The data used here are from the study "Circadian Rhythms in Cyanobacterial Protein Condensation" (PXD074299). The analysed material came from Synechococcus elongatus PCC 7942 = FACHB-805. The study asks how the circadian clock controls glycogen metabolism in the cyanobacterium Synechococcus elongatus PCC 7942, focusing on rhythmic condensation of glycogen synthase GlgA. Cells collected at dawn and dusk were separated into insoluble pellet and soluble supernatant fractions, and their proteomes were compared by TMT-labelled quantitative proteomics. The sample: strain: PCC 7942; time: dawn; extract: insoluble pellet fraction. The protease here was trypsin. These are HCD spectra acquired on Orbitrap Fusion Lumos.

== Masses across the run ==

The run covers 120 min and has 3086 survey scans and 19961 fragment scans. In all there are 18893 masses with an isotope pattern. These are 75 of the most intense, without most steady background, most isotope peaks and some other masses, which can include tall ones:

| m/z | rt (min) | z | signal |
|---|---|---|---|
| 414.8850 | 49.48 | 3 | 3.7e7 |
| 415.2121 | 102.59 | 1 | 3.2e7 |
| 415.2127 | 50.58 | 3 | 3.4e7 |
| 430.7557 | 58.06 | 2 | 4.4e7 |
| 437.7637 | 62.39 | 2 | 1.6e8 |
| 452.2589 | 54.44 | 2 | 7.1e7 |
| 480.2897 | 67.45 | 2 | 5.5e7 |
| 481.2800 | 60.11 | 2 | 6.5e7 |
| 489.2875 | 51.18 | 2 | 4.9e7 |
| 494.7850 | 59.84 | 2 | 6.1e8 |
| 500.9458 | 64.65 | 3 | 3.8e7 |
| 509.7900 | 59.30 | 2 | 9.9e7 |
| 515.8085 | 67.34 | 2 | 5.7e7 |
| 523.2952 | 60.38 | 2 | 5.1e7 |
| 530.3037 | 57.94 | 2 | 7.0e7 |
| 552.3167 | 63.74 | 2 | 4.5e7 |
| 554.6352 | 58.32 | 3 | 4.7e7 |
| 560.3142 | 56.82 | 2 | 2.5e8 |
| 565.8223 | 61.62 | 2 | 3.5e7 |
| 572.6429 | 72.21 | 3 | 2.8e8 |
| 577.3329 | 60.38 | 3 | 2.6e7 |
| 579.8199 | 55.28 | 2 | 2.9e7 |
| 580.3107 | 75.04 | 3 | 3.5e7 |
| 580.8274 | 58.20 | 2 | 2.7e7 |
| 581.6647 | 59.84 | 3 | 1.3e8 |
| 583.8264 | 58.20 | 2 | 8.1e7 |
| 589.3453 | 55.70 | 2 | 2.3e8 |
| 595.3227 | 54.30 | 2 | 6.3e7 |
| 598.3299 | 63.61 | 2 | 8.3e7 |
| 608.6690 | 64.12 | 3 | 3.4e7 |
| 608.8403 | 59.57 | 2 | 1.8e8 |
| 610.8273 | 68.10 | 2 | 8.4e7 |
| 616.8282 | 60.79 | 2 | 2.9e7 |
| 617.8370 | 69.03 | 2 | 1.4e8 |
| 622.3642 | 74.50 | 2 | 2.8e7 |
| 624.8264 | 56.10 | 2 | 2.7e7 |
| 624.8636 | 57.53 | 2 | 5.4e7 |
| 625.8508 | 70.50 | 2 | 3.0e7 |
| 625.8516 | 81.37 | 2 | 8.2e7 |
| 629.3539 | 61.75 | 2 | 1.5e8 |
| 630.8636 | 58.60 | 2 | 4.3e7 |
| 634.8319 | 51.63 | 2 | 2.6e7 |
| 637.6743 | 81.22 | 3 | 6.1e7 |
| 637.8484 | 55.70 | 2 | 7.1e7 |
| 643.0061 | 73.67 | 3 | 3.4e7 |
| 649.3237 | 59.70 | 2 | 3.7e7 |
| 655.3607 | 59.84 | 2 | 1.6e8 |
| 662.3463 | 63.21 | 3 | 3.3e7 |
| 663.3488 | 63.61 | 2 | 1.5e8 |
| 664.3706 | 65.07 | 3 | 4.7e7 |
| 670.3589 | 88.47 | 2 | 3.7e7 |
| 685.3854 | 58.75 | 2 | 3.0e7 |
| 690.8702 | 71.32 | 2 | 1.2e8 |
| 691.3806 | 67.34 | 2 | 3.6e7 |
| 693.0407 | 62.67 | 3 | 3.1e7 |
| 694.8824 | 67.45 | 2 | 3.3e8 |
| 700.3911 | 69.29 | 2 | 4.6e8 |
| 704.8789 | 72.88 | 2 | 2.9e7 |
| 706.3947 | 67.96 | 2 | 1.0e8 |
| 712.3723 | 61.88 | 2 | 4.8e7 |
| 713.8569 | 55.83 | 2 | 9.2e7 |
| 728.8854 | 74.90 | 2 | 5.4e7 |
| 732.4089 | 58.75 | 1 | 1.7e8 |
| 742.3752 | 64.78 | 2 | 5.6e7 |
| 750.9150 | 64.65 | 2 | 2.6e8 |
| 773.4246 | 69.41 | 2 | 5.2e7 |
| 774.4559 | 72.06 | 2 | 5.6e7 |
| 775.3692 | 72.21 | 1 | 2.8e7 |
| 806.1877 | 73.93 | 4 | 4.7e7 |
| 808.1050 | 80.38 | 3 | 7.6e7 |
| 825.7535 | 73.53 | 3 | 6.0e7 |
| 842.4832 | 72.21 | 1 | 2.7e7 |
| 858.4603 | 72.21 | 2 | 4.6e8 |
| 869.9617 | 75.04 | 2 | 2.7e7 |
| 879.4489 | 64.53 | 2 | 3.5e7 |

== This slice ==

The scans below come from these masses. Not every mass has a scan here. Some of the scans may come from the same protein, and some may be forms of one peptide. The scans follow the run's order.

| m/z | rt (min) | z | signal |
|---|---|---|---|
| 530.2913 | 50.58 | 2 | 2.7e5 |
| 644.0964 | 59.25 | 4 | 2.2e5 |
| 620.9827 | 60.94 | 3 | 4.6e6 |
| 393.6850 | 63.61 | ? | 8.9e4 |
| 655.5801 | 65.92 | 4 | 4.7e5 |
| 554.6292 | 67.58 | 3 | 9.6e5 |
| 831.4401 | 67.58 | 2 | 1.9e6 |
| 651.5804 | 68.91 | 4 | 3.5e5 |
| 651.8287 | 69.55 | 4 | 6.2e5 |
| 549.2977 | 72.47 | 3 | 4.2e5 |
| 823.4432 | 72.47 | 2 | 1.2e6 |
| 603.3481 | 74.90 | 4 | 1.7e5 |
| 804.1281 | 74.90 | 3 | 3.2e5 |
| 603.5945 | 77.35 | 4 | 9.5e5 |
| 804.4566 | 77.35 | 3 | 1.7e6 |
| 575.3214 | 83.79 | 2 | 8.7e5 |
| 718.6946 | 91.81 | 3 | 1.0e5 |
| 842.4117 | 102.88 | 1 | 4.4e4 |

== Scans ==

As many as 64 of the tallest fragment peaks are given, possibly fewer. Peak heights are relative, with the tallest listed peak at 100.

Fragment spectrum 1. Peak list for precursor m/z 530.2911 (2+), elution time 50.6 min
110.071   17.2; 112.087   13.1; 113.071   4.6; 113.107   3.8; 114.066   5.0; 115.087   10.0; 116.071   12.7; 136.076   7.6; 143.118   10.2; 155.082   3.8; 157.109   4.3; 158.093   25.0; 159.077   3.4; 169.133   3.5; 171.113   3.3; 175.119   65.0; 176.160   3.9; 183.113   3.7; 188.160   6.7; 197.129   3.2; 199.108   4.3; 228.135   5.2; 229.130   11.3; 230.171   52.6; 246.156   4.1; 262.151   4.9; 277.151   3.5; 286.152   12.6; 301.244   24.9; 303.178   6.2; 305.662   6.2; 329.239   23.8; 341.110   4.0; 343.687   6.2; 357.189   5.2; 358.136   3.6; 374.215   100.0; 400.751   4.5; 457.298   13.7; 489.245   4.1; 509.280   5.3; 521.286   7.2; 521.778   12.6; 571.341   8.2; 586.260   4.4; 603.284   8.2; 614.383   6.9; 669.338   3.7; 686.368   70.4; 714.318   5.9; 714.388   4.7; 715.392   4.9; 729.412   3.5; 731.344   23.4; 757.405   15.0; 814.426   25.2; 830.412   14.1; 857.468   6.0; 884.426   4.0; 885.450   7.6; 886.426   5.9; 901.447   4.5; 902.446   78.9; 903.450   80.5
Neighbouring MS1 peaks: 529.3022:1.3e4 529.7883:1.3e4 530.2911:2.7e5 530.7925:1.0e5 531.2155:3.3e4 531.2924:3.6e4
Likeliest peptide: (tmt)-VQNDAGAR [0.99]
From: Uncharacterized protein (Synpcc7942_1434, Q31NA5)
Interpreted peaks: 112.087 -> Imm-R-NH3; 157.109 -> y1-H2O; 158.093 -> y1-NH3; 175.119 -> y1; 229.130 -> y2-NH3; 230.171 -> whole tag; 246.156 -> y2; 286.152 -> y3-NH3; 301.244 -> a1; 303.178 -> y3; 329.239 -> b1; 357.189 -> y4-NH3; 358.136 -> internal QND; 374.215 -> y4; 457.298 -> b2; 489.245 -> y5; 521.286 -> precursor-H2O++; 521.778 -> precursor-NH3++; 571.341 -> b3; 586.260 -> y6-NH3; 603.284 -> y6; 669.338 -> b4-NH3; 686.368 -> b4; 714.318 -> y7-NH3; 729.412 -> a5; 731.344 -> y7; 757.405 -> b5; 814.426 -> b6

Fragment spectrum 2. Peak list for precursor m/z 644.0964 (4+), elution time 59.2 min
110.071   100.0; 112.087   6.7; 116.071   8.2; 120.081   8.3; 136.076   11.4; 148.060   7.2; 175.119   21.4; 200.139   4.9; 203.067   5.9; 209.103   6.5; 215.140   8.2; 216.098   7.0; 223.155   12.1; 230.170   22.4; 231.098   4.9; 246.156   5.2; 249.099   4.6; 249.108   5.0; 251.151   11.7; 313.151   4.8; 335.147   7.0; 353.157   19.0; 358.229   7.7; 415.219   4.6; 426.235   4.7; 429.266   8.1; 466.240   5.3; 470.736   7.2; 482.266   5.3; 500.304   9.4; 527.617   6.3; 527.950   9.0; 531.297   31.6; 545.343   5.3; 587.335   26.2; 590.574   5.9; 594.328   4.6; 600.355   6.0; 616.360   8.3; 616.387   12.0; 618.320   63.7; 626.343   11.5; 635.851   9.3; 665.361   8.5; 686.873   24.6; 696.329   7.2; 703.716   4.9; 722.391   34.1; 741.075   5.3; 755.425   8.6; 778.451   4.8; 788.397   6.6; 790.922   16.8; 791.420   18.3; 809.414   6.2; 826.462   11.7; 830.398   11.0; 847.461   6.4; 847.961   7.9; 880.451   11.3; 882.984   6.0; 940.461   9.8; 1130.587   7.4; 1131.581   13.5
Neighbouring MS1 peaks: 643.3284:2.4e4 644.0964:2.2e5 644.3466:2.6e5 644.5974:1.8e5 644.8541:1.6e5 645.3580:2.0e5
Likeliest peptide: SQHLETLALHAGQK(tmt)PDPTTGSR [0.99]
From: O-acetylhomoserine/O-acetylserine sulfhydrylase (Synpcc7942_0370, Q31RB7)
Interpreted peaks: 110.071 -> Imm-H; 112.087 -> Imm-R-NH3; 175.119 -> y1; 209.103 -> internal HA; 215.140 -> internal TL; 216.098 -> b2; 223.155 -> internal HL-CO; 230.170 -> whole tag; 231.098 -> internal ET; 251.151 -> internal HL; 335.147 -> b3-H2O; 353.157 -> b3; 415.219 -> internal ETLA; 466.240 -> b4; 527.617 -> y13+++; 527.950 -> y13+++ 13C; 594.328 -> y9++; 618.320 -> y6; 686.873 -> y11++; 696.329 -> b6; 722.391 -> y12++; 741.075 -> y19+++; 790.922 -> y13++; 791.420 -> y13++ 13C; 809.414 -> b7; 830.398 -> y8; 847.461 -> y14++; 847.961 -> y14++ 13C; 880.451 -> b8; 882.984 -> y15++; 1130.587 -> b10

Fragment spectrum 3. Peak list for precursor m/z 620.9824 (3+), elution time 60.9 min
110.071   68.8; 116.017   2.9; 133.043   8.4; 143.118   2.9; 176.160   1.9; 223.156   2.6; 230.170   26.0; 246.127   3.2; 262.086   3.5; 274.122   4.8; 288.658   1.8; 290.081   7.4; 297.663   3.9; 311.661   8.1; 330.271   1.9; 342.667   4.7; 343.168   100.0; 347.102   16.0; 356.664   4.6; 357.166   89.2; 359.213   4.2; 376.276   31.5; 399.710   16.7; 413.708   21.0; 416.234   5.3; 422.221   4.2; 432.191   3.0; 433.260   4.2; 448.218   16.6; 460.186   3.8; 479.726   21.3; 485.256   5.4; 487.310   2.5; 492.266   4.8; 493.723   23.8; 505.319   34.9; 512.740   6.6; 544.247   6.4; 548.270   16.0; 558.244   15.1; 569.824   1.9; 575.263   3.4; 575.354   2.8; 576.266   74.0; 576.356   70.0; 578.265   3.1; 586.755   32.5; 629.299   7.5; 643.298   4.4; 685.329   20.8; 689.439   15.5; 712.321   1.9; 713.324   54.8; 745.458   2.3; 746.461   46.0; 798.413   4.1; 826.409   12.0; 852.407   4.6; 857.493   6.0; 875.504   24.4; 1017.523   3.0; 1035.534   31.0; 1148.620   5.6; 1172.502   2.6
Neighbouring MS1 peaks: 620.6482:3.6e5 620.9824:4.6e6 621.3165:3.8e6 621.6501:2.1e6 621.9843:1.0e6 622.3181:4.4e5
Likeliest peptide: (tmt)-EGC(cam)HLC(cam)EGLAEK(tmt) [0.99]
From: Glutaredoxin 2 (Synpcc7942_1485, Q31N54)
Interpreted peaks: 110.071 -> Imm-H; 133.043 -> Imm-C(cam); 230.170 -> whole tag; 246.127 -> internal LC(cam)-CO; 262.086 -> internal C(cam)E-CO; 274.122 -> internal LC(cam); 290.081 -> internal C(cam)E; 347.102 -> internal C(cam)EG; 357.166 -> b4++; 359.213 -> b1; 376.276 -> y1; 413.708 -> b5++; 416.234 -> b2; 460.186 -> internal LC(cam)EG; 487.310 -> y2-H2O; 493.723 -> b6++; 505.319 -> y2; 548.270 -> a3; 558.244 -> b7++; 576.266 -> b3; 576.356 -> y3; 586.755 -> b8++; 643.298 -> b9++; 685.329 -> a4; 689.439 -> y4; 713.324 -> b4; 746.461 -> y5; 798.413 -> a5; 826.409 -> b5; 857.493 -> y6-H2O; 875.504 -> y6; 1017.523 -> y7-H2O; 1035.534 -> y7; 1148.620 -> y8; 1172.502 -> b8

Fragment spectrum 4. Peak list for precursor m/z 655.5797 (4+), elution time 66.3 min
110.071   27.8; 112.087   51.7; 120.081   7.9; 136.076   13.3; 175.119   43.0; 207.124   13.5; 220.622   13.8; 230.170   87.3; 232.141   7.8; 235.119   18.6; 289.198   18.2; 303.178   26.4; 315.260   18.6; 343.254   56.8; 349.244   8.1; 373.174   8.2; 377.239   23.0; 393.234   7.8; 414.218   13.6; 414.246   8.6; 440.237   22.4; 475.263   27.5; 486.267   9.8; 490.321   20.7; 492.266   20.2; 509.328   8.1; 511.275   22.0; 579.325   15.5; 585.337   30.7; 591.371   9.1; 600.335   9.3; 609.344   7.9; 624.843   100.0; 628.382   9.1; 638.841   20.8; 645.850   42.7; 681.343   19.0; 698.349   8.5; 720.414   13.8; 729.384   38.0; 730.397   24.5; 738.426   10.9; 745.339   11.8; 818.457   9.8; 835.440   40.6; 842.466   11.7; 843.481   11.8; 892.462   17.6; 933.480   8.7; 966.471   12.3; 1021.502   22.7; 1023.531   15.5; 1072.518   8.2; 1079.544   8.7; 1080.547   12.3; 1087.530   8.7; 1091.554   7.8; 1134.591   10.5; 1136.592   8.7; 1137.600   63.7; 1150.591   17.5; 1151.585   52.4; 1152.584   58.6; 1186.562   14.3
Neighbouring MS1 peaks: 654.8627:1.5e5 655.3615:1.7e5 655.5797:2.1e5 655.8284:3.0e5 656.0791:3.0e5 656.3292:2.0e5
Likeliest peptide: (tmt)-IPC(cam)EINDNPHLAGTLSM(ox)AHAGR [0.99]
From: Peptidyl-prolyl cis-trans isomerase (rot, P29820)
Interpreted peaks: 110.071 -> Imm-H; 112.087 -> Imm-R-NH3; 175.119 -> y1; 220.622 -> y4++; 230.170 -> whole tag; 232.141 -> y2; 303.178 -> y3; 315.260 -> a1; 343.254 -> b1; 373.174 -> y7++; 440.237 -> y4; 511.275 -> y5; 600.335 -> b3; 681.343 -> y7-CH4SO; 729.384 -> b4; 730.397 -> b4 13C; 745.339 -> y7; 842.466 -> b5; 843.481 -> b5 13C; 1023.531 -> y11-CH4SO; 1087.530 -> y11

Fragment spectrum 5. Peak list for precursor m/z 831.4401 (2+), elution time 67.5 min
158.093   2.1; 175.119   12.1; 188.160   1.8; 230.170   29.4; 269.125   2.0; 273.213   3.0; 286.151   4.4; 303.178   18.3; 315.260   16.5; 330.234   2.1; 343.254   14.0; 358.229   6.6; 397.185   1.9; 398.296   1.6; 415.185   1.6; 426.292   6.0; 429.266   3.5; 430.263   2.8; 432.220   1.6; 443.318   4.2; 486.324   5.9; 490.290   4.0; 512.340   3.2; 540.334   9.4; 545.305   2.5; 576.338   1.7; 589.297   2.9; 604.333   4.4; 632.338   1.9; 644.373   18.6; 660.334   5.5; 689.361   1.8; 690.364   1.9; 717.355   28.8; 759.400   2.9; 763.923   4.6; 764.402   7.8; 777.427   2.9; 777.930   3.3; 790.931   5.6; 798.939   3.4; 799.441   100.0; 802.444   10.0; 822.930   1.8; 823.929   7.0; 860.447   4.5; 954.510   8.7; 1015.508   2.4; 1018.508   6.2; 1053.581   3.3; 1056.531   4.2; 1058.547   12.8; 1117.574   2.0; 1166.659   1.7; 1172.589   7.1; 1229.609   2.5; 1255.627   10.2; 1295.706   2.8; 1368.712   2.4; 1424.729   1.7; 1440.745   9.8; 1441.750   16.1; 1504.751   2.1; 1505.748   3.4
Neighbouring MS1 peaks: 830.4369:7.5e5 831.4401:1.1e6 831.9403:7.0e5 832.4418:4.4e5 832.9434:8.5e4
Likeliest peptide: (tmt)-LM(ox)NPTTDVLEQR [0.99]
From: O-acetylhomoserine/O-acetylserine sulfhydrylase (Synpcc7942_0370, Q31RB7)
Interpreted peaks: 158.093 -> y1-NH3; 175.119 -> y1; 230.170 -> whole tag; 286.151 -> y2-NH3; 303.178 -> y2; 315.260 -> a1; 343.254 -> b1; 415.185 -> internal PTTD; 426.292 -> b2-CH4SO; 432.220 -> y3; 490.290 -> b2; 540.334 -> b3-CH4SO; 545.305 -> y4; 576.338 -> a3; 604.333 -> b3; 644.373 -> y5; 759.400 -> y6; 799.441 -> precursor-CH4SO++; 822.930 -> precursor-NH3++; 860.447 -> y7; 954.510 -> b7-CH4SO; 1018.508 -> b7; 1053.581 -> b8-CH4SO; 1058.547 -> y9; 1117.574 -> b8; 1166.659 -> b9-CH4SO; 1172.589 -> y10; 1255.627 -> y11-CH4SO; 1295.706 -> b10-CH4SO

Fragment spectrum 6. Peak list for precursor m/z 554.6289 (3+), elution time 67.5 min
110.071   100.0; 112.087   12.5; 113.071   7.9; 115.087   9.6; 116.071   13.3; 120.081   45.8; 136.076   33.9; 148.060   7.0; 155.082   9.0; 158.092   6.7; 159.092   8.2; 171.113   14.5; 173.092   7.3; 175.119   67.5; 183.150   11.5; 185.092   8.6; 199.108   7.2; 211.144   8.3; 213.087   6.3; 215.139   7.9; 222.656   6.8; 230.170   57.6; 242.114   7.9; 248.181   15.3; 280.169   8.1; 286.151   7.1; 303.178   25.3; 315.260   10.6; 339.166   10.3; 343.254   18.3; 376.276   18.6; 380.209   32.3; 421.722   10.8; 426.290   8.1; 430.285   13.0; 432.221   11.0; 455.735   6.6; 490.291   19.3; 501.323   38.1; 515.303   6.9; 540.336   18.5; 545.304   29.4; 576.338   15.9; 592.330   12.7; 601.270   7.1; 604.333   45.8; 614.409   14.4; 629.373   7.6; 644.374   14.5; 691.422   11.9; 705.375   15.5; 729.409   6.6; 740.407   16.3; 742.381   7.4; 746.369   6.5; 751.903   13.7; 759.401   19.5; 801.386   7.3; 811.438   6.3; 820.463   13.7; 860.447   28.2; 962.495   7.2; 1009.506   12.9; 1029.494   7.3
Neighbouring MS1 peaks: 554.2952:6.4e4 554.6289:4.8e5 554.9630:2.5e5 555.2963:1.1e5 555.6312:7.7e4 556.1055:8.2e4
Same neutral mass as scan 5, in a different charge state and at about the same time. Recurring here: that scan's b3, y1, y2, y3, y4, y5, y6 and y7.
Likeliest peptide: (tmt)-LM(ox)NPTTDVLEQR [0.99]
From: O-acetylhomoserine/O-acetylserine sulfhydrylase (Synpcc7942_0370, Q31RB7)
Interpreted peaks: 112.087 -> Imm-R-NH3; 158.092 -> y1-NH3; 175.119 -> y1; 230.170 -> whole tag; 286.151 -> y2-NH3; 303.178 -> y2; 315.260 -> a1; 343.254 -> b1; 421.722 -> y7-H2O++; 426.290 -> b2-CH4SO; 432.221 -> y3; 490.291 -> b2; 540.336 -> b3-CH4SO; 545.304 -> y4; 576.338 -> a3; 604.333 -> b3; 644.374 -> y5; 759.401 -> y6; 860.447 -> y7

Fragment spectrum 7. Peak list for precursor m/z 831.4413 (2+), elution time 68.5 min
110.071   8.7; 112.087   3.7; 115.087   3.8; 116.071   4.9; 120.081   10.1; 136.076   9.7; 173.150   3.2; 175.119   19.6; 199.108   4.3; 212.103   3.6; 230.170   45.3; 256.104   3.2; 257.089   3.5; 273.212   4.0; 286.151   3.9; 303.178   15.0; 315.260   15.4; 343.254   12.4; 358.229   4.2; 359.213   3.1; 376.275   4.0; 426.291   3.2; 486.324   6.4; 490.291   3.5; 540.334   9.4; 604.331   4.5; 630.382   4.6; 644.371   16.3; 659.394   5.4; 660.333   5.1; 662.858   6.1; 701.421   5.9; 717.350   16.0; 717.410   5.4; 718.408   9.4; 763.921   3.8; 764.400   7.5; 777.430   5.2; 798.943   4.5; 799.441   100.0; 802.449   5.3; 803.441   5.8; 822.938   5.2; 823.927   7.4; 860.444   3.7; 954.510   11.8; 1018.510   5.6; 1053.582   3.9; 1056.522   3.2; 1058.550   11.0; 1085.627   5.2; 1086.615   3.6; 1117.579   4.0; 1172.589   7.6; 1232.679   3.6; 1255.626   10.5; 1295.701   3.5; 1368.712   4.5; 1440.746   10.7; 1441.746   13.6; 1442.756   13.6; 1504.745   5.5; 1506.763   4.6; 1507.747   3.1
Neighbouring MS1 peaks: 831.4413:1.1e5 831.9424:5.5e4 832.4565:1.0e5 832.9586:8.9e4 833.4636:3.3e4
The same precursor as scan 5. The peaks in common include scan 5's b7, b8, y1, y2, y5, y7, y9 and y10.
Likeliest peptide: (tmt)-LM(ox)NPTTDVLEQR [0.99]
From: O-acetylhomoserine/O-acetylserine sulfhydrylase (Synpcc7942_0370, Q31RB7)
Interpreted peaks: 112.087 -> Imm-R-NH3; 175.119 -> y1; 230.170 -> whole tag; 286.151 -> y2-NH3; 303.178 -> y2; 315.260 -> a1; 343.254 -> b1; 426.291 -> b2-CH4SO; 490.291 -> b2; 540.334 -> b3-CH4SO; 604.331 -> b3; 644.371 -> y5; 799.441 -> precursor-CH4SO++; 860.444 -> y7; 954.510 -> b7-CH4SO; 1018.510 -> b7; 1053.582 -> b8-CH4SO; 1058.550 -> y9; 1117.579 -> b8; 1172.589 -> y10; 1255.626 -> y11-CH4SO; 1295.701 -> b10-CH4SO

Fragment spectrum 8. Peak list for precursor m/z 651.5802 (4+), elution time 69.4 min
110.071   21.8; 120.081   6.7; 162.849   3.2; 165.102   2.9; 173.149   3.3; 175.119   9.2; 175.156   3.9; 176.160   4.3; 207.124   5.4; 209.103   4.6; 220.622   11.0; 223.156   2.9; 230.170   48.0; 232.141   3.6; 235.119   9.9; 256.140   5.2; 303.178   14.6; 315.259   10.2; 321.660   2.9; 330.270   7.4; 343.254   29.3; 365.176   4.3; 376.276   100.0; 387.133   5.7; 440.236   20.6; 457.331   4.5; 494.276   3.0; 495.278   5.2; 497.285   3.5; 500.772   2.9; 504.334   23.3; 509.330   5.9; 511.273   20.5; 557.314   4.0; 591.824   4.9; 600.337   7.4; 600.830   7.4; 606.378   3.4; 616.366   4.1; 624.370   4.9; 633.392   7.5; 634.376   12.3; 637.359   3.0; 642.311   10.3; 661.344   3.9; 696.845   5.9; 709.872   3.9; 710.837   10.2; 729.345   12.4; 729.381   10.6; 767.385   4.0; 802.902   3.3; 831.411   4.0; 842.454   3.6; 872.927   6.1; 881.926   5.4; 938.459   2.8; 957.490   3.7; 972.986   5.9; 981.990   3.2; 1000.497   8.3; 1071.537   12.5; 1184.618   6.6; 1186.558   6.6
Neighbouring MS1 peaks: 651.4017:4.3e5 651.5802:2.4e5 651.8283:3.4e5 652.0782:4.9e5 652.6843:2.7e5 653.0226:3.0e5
Relative to scan 4, this peptide measures about 16.00 Da lighter. Shared peaks include that scan's b3, b4, y1, y2, y3, y4, y4++ and y5. Shifted by that mass, divided by the ion's charge: scan 4's y7 to 729.345, y7++ to 365.176.
Likeliest peptide: (tmt)-IPC(cam)EINDNPHLAGTLSMAHAGR [0.99]
From: Peptidyl-prolyl cis-trans isomerase (rot, P29820)
Interpreted peaks: 110.071 -> Imm-H; 175.119 -> y1; 207.124 -> internal PH-CO; 209.103 -> internal AH; 220.622 -> y4++; 230.170 -> whole tag; 232.141 -> y2; 235.119 -> internal PH; 256.140 -> y5++; 303.178 -> y3; 315.259 -> a1; 321.660 -> y6++; 343.254 -> b1; 365.176 -> y7++; 387.133 -> internal PC(cam)E; 440.236 -> y4; 511.273 -> y5; 600.337 -> b3; 642.311 -> y6; 661.344 -> y13++; 709.872 -> y14++; 729.345 -> y7; 729.381 -> b4; 872.927 -> b14-NH3++; 972.986 -> b16-NH3++; 1000.497 -> y10; 1071.537 -> b7; 1184.618 -> y12

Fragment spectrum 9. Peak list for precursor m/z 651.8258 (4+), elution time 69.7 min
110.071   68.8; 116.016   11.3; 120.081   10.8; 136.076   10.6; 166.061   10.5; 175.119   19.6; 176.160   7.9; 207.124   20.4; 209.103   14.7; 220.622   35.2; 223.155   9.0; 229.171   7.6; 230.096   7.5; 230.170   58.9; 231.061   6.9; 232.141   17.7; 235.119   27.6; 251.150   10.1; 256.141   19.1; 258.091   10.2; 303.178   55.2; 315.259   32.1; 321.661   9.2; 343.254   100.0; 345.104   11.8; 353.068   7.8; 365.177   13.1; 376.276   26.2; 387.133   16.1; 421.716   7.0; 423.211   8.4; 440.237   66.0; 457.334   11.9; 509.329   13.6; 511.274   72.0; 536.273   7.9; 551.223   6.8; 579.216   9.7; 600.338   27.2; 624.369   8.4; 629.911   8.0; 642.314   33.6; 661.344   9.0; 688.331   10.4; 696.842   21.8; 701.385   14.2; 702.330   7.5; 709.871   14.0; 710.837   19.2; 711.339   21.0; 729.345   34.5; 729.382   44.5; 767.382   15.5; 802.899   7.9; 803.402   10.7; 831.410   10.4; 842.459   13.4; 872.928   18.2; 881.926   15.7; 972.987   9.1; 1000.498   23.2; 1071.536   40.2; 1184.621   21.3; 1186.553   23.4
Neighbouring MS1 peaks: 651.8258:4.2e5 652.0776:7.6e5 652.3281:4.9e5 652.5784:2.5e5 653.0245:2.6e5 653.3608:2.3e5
Compared with scan 8, this peptide measures about 0.98 Da heavier. Recurring here: scan 8's y6, y6++, y7, y7++, y10, y12, y13++ and y14++.
Likeliest peptide: (tmt)-IPC(cam)EINDN(deam)PHLAGTLSMAHAGR [0.65]; or (tmt)-IPC(cam)EIN(deam)DNPHLAGTLSMAHAGR [0.35]
The doubt is over which residue is modified.
From: Peptidyl-prolyl cis-trans isomerase (rot, P29820)
Interpreted peaks (best match): 110.071 -> Imm-H; 175.119 -> y1; 207.124 -> internal PH-CO; 209.103 -> internal AH; 220.622 -> y4++; 223.155 -> internal HL-CO; 230.096 -> internal PC(cam)-CO; 230.170 -> whole tag; 231.061 -> internal DN(deam); 232.141 -> y2; 235.119 -> internal PH; 251.150 -> internal HL; 256.141 -> y5++; 258.091 -> internal PC(cam); 303.178 -> y3; 315.259 -> a1; 321.661 -> y6++; 343.254 -> b1; 345.104 -> internal NDN(deam); 365.177 -> y7++; 387.133 -> internal PC(cam)E; 421.716 -> y8++; 423.211 -> y4-NH3; 440.237 -> y4; 511.274 -> y5; 536.273 -> y11++; 600.338 -> b3; 642.314 -> y6; 661.344 -> y13++; 701.385 -> a4; 702.330 -> b10-NH3++; 709.871 -> y14++; 710.837 -> b10++; 711.339 -> y7-H2O; 729.345 -> y7; 729.382 -> b4; 767.382 -> b11++; 802.899 -> b12++; 803.402 -> b12++ 13C; 831.410 -> b13++; 842.459 -> b5; 872.928 -> b14-H2O++; 972.987 -> b16-H2O++; 1000.498 -> y10; 1071.536 -> b7; 1184.621 -> y12; 1186.553 -> b8

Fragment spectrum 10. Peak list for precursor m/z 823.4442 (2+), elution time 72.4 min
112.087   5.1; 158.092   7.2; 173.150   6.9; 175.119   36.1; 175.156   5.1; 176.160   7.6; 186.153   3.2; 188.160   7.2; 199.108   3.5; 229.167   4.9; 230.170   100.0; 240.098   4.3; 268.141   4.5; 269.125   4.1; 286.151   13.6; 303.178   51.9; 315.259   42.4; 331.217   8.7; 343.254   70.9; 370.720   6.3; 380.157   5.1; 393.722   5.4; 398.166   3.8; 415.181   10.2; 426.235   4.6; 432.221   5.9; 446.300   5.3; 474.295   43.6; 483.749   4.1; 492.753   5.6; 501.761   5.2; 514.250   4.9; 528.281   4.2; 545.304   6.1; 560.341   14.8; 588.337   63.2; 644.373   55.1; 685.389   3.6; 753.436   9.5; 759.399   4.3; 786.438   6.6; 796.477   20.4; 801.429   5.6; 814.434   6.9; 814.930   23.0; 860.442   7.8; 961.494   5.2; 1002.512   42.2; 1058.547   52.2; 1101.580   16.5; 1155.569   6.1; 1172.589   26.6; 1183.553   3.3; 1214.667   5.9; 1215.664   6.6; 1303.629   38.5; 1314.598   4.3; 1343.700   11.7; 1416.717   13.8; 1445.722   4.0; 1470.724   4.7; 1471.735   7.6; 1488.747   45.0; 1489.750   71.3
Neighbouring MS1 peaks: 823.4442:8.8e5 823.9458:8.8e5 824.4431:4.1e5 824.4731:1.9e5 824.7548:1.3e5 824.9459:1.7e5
Relative to scan 6, this peptide measures about 15.99 Da lighter. Shared peaks include that scan's b1, y1, y2, y3, y4, y5, y6 and y7. Shifted by that mass: scan 6's b2 to 474.295, b3 to 588.337.
Likeliest peptide: (tmt)-LMNPTTDVLEQR [0.99]
From: O-acetylhomoserine/O-acetylserine sulfhydrylase (Synpcc7942_0370, Q31RB7)
Interpreted peaks: 112.087 -> Imm-R-NH3; 158.092 -> y1-NH3; 175.119 -> y1; 199.108 -> internal PT; 230.170 -> whole tag; 286.151 -> y2-NH3; 303.178 -> y2; 315.259 -> a1; 343.254 -> b1; 415.181 -> internal PTTD; 432.221 -> y3; 446.300 -> a2; 474.295 -> b2; 514.250 -> internal PTTDV; 528.281 -> y4-NH3; 545.304 -> y4; 560.341 -> a3; 588.337 -> b3; 644.373 -> y5; 685.389 -> b4; 759.399 -> y6; 786.438 -> b5; 814.434 -> precursor-H2O++; 814.930 -> precursor-NH3++; 860.442 -> y7; 961.494 -> y8; 1002.512 -> b7; 1058.547 -> y9; 1101.580 -> b8; 1155.569 -> y10-NH3; 1172.589 -> y10; 1214.667 -> b9; 1215.664 -> b9 13C; 1303.629 -> y11; 1343.700 -> b10

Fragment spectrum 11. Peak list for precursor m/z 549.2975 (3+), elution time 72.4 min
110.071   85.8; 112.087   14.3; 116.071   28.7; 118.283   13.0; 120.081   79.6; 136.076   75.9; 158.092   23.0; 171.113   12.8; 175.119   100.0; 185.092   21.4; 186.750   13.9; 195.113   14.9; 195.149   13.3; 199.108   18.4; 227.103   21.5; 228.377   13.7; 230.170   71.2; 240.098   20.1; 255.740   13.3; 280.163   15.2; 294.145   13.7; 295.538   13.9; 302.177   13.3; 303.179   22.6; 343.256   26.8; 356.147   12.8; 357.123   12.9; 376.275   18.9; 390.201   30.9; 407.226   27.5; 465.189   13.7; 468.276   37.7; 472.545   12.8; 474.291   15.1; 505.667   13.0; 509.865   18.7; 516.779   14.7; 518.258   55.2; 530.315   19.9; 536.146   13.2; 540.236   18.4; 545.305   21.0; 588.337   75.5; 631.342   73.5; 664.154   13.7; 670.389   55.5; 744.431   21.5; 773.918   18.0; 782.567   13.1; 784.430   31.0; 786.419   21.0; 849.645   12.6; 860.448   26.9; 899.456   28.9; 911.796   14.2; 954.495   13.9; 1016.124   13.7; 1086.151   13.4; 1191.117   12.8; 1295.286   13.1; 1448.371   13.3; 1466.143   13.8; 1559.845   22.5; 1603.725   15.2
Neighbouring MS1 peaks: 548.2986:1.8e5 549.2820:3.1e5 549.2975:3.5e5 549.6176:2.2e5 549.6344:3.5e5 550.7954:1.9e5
The same neutral mass as scan 10, at another charge and at about the same time. Shared peaks include scan 10's b1, b2, b3, y1, y2, y4 and y7.
Likeliest peptide: (tmt)-LMNPTTDVLEQR [0.99]
From: O-acetylhomoserine/O-acetylserine sulfhydrylase (Synpcc7942_0370, Q31RB7)
Interpreted peaks: 112.087 -> Imm-R-NH3; 158.092 -> y1-NH3; 175.119 -> y1; 230.170 -> whole tag; 303.179 -> y2; 343.256 -> b1; 474.291 -> b2; 545.305 -> y4; 588.337 -> b3; 860.448 -> y7

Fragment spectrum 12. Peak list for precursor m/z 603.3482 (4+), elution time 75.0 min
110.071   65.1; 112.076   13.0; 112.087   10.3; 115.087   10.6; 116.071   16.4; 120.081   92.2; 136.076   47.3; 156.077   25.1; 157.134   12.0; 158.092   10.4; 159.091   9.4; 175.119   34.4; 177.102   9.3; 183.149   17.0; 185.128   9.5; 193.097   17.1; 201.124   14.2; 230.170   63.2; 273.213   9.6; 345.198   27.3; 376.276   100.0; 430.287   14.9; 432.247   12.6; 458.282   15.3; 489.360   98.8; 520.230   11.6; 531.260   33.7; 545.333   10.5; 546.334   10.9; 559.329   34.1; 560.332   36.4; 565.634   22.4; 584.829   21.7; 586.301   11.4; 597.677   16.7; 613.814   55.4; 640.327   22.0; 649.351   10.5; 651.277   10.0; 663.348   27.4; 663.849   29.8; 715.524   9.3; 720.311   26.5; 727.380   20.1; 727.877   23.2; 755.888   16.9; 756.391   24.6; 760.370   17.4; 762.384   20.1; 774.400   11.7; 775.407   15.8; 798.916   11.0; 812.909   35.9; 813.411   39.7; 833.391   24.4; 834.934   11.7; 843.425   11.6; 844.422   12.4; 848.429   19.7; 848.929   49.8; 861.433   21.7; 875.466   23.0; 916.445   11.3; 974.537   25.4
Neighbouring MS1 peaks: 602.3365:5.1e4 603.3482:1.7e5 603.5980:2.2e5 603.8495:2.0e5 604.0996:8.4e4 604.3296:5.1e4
Likeliest peptide: (tmt)-GTESSAIVHDVQGNALILK(tmt) [0.99]
From: Uncharacterized protein (Synpcc7942_1434, Q31NA5)
Interpreted peaks: 110.071 -> Imm-H; 230.170 -> whole tag; 376.276 -> y1; 489.360 -> y2; 586.301 -> b4-H2O; 613.814 -> b10++; 663.348 -> b11++; 663.849 -> b11++ 13C; 715.524 -> y4; 727.380 -> b12++; 727.877 -> b12++ 13C; 755.888 -> b13++; 756.391 -> b13++ 13C; 762.384 -> b6; 812.909 -> b14++; 813.411 -> b14++ 13C; 848.429 -> b15++; 875.466 -> b7; 974.537 -> b8
Probable second peptide in the scan: (tmt)-AMLNDSILAEANC(cam)R (3+, m/z 602.97): 175.119 -> y1; 432.247 -> b2; 520.230 -> y4; 545.333 -> b3; 720.311 -> y6; 774.400 -> b5; 833.391 -> y7; 861.433 -> b6

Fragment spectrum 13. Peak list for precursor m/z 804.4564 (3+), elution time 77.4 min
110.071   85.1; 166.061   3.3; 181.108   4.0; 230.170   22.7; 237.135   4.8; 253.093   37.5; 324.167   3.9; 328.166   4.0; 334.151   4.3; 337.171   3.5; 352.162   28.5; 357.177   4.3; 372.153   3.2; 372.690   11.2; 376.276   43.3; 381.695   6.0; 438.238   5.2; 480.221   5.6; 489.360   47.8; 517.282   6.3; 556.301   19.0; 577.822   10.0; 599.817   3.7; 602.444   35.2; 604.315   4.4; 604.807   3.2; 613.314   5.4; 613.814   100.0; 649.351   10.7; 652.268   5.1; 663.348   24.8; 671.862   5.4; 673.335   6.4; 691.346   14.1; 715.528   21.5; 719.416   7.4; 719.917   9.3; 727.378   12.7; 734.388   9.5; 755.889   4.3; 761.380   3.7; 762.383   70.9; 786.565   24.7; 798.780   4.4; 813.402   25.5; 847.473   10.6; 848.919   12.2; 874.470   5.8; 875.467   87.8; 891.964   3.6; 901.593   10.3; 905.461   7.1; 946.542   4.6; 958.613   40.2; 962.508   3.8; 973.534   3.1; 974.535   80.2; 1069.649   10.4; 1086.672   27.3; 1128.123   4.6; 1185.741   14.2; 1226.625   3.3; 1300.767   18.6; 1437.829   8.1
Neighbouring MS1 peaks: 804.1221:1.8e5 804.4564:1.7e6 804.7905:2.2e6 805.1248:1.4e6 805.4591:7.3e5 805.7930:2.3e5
Relative to scan 12, the neutral mass is about 0.98 Da heavier. Recurring here: scan 12's b8, b10++, b11++, b12++, b13++, y1, y2 and y4. Moved by the same mass, divided by the ion's charge: that scan's b14++ to 813.402, b15++ to 848.919.
Likeliest peptide: (tmt)-GTESSAIVHDVQGN(deam)ALILK(tmt) [0.99]
From: Uncharacterized protein (Synpcc7942_1434, Q31NA5)
Interpreted peaks: 110.071 -> Imm-H; 230.170 -> whole tag; 237.135 -> internal VH; 253.093 -> internal HD; 352.162 -> internal VHD; 357.177 -> internal GN(deam)AL; 372.153 -> internal QGN(deam)A; 376.276 -> y1; 480.221 -> internal HDVQ; 489.360 -> y2; 517.282 -> b3; 556.301 -> b9++; 602.444 -> y3; 604.315 -> b4; 604.807 -> b10-H2O++; 613.814 -> b10++; 663.348 -> b11++; 673.335 -> b5-H2O; 691.346 -> b5; 715.528 -> y4; 719.416 -> y11++; 719.917 -> y11++ 13C; 727.378 -> b12++; 734.388 -> a6; 755.889 -> b13++; 762.383 -> b6; 786.565 -> y5; 798.780 -> precursor-NH3+++; 813.402 -> b14++; 847.473 -> a7; 848.919 -> b15++; 875.467 -> b7; 901.593 -> y6; 905.461 -> b16++; 946.542 -> a8; 958.613 -> y7; 974.535 -> b8; 1069.649 -> y8-NH3; 1086.672 -> y8; 1185.741 -> y9; 1226.625 -> b10; 1300.767 -> y10; 1437.829 -> y11

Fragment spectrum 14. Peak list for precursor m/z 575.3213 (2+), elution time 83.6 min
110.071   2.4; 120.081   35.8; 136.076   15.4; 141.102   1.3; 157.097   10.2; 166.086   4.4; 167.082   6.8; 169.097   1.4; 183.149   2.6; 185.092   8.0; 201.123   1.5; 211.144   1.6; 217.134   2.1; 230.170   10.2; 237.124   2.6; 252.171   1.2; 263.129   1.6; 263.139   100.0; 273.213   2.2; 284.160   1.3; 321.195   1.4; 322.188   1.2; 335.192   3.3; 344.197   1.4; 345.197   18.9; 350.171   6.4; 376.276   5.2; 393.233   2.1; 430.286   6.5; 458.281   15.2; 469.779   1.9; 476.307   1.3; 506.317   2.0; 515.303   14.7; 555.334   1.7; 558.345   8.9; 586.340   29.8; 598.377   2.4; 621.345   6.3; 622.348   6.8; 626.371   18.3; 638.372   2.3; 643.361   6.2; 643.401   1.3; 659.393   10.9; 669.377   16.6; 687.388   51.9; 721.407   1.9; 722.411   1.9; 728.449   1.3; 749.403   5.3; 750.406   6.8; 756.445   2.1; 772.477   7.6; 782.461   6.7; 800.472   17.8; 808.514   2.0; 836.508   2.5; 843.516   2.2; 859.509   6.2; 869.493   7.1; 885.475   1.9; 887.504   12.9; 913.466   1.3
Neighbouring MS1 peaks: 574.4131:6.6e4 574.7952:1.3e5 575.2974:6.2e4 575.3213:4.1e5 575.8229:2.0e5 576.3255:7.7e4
Likeliest peptide: (tmt)-DIGATLSPF [0.99]
From: O-acetylhomoserine/O-acetylserine sulfhydrylase (Synpcc7942_0370, Q31RB7)
Interpreted peaks: 120.081 -> Imm-F; 157.097 -> internal SP-CO; 166.086 -> y1; 167.082 -> internal SP-H2O; 185.092 -> internal SP; 201.123 -> internal LS; 230.170 -> whole tag; 263.139 -> y2; 345.197 -> b1; 350.171 -> y3; 430.286 -> a2; 458.281 -> b2; 515.303 -> b3; 558.345 -> a4; 586.340 -> b4; 659.393 -> a5; 669.377 -> b5-H2O; 687.388 -> b5; 772.477 -> a6; 782.461 -> b6-H2O; 800.472 -> b6; 859.509 -> a7; 869.493 -> b7-H2O; 887.504 -> b7

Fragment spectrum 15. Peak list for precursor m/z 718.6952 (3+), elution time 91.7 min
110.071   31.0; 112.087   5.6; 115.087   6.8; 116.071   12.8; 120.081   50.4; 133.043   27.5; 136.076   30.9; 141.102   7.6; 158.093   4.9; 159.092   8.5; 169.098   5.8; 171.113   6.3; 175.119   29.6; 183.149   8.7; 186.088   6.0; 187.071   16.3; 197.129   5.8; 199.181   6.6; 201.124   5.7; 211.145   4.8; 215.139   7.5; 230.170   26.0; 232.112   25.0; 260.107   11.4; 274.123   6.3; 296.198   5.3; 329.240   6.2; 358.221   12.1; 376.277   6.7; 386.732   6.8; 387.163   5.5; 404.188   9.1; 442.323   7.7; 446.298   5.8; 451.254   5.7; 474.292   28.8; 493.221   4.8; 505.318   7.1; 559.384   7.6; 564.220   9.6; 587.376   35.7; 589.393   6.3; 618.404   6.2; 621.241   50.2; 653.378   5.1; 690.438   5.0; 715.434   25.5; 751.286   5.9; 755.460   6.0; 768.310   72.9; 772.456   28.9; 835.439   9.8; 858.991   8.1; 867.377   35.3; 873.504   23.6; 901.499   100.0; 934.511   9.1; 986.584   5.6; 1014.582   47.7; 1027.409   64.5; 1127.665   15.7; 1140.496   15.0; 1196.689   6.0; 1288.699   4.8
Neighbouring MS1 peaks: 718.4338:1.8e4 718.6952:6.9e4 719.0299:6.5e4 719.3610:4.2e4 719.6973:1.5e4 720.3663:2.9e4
Likeliest peptide: (tmt)-PFIQGELIC(cam)VFGC(cam)GGDR [0.99]
From: UDP-N-acetylmuramoyl-L-alanyl-D-glutamate--2,6-diaminopimelate ligase (murE, Q31N55)
Interpreted peaks: 112.087 -> Imm-R-NH3; 120.081 -> Imm-F; 133.043 -> Imm-C(cam); 158.093 -> y1-NH3; 175.119 -> y1; 186.088 -> internal QG; 187.071 -> internal GE; 230.170 -> whole tag; 232.112 -> internal C(cam)V-CO; 260.107 -> internal C(cam)V; 274.123 -> internal IC(cam); 387.163 -> y4-NH3; 404.188 -> y4; 446.298 -> a2; 474.292 -> b2; 559.384 -> a3; 564.220 -> y5; 587.376 -> b3; 621.241 -> y6; 715.434 -> b4; 751.286 -> y7-NH3; 768.310 -> y7; 772.456 -> b5; 867.377 -> y8; 873.504 -> a6; 901.499 -> b6; 986.584 -> a7; 1014.582 -> b7; 1027.409 -> y9; 1127.665 -> b8; 1140.496 -> y10

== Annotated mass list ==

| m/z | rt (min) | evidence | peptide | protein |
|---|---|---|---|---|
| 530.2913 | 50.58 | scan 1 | (tmt)-VQNDAGAR | Uncharacterized protein (Q31NA5) |
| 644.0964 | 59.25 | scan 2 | SQHLETLALHAGQK(tmt)PDPTTGSR | O-acetylhomoserine/O-acetylserine sulfhydrylase (Q31RB7) |
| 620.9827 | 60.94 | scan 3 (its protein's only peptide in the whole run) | (tmt)-EGC(cam)HLC(cam)EGLAEK(tmt) | Glutaredoxin 2 (Q31N54) (rests on one peptide) |
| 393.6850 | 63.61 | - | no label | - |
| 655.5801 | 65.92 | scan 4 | (tmt)-IPC(cam)EINDNPHLAGTLSM(ox)AHAGR | rot |
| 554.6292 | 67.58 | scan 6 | (tmt)-LM(ox)NPTTDVLEQR | O-acetylhomoserine/O-acetylserine sulfhydrylase (Q31RB7) |
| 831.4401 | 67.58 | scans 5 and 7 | (tmt)-LM(ox)NPTTDVLEQR | O-acetylhomoserine/O-acetylserine sulfhydrylase (Q31RB7) |
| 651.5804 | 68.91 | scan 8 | (tmt)-IPC(cam)EINDNPHLAGTLSMAHAGR | rot |
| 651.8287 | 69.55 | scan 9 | (tmt)-IPC(cam)EINDN(deam)PHLAGTLSMAHAGR (site uncertain) | rot |
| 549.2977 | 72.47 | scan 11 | (tmt)-LMNPTTDVLEQR | O-acetylhomoserine/O-acetylserine sulfhydrylase (Q31RB7) |
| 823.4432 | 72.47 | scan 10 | (tmt)-LMNPTTDVLEQR | O-acetylhomoserine/O-acetylserine sulfhydrylase (Q31RB7) |
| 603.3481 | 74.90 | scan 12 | (tmt)-GTESSAIVHDVQGNALILK(tmt) | Uncharacterized protein (Q31NA5) |
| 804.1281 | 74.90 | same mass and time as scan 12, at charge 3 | (tmt)-GTESSAIVHDVQGNALILK(tmt) | Uncharacterized protein (Q31NA5) |
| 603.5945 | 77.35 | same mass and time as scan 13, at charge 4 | (tmt)-GTESSAIVHDVQGN(deam)ALILK(tmt) | Uncharacterized protein (Q31NA5) |
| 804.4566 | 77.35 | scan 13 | (tmt)-GTESSAIVHDVQGN(deam)ALILK(tmt) | Uncharacterized protein (Q31NA5) |
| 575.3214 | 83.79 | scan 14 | (tmt)-DIGATLSPF | O-acetylhomoserine/O-acetylserine sulfhydrylase (Q31RB7) |
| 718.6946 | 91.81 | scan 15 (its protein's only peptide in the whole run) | (tmt)-PFIQGELIC(cam)VFGC(cam)GGDR | murE (rests on one peptide) |
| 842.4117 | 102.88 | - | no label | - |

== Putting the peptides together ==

- Scans 1, 12 and 13: 2 peptides of Uncharacterized protein (Synpcc7942_1434, Q31NA5). These scans cover residues 77-95 and 154-161 of its 199 residues.
- Scans 2, 5, 6, 7, 10, 11 and 14: 3 peptides of O-acetylhomoserine/O-acetylserine sulfhydrylase (Synpcc7942_0370, Q31RB7). These scans cover residues 2-23, 57-68 and 275-283 of its 434 residues.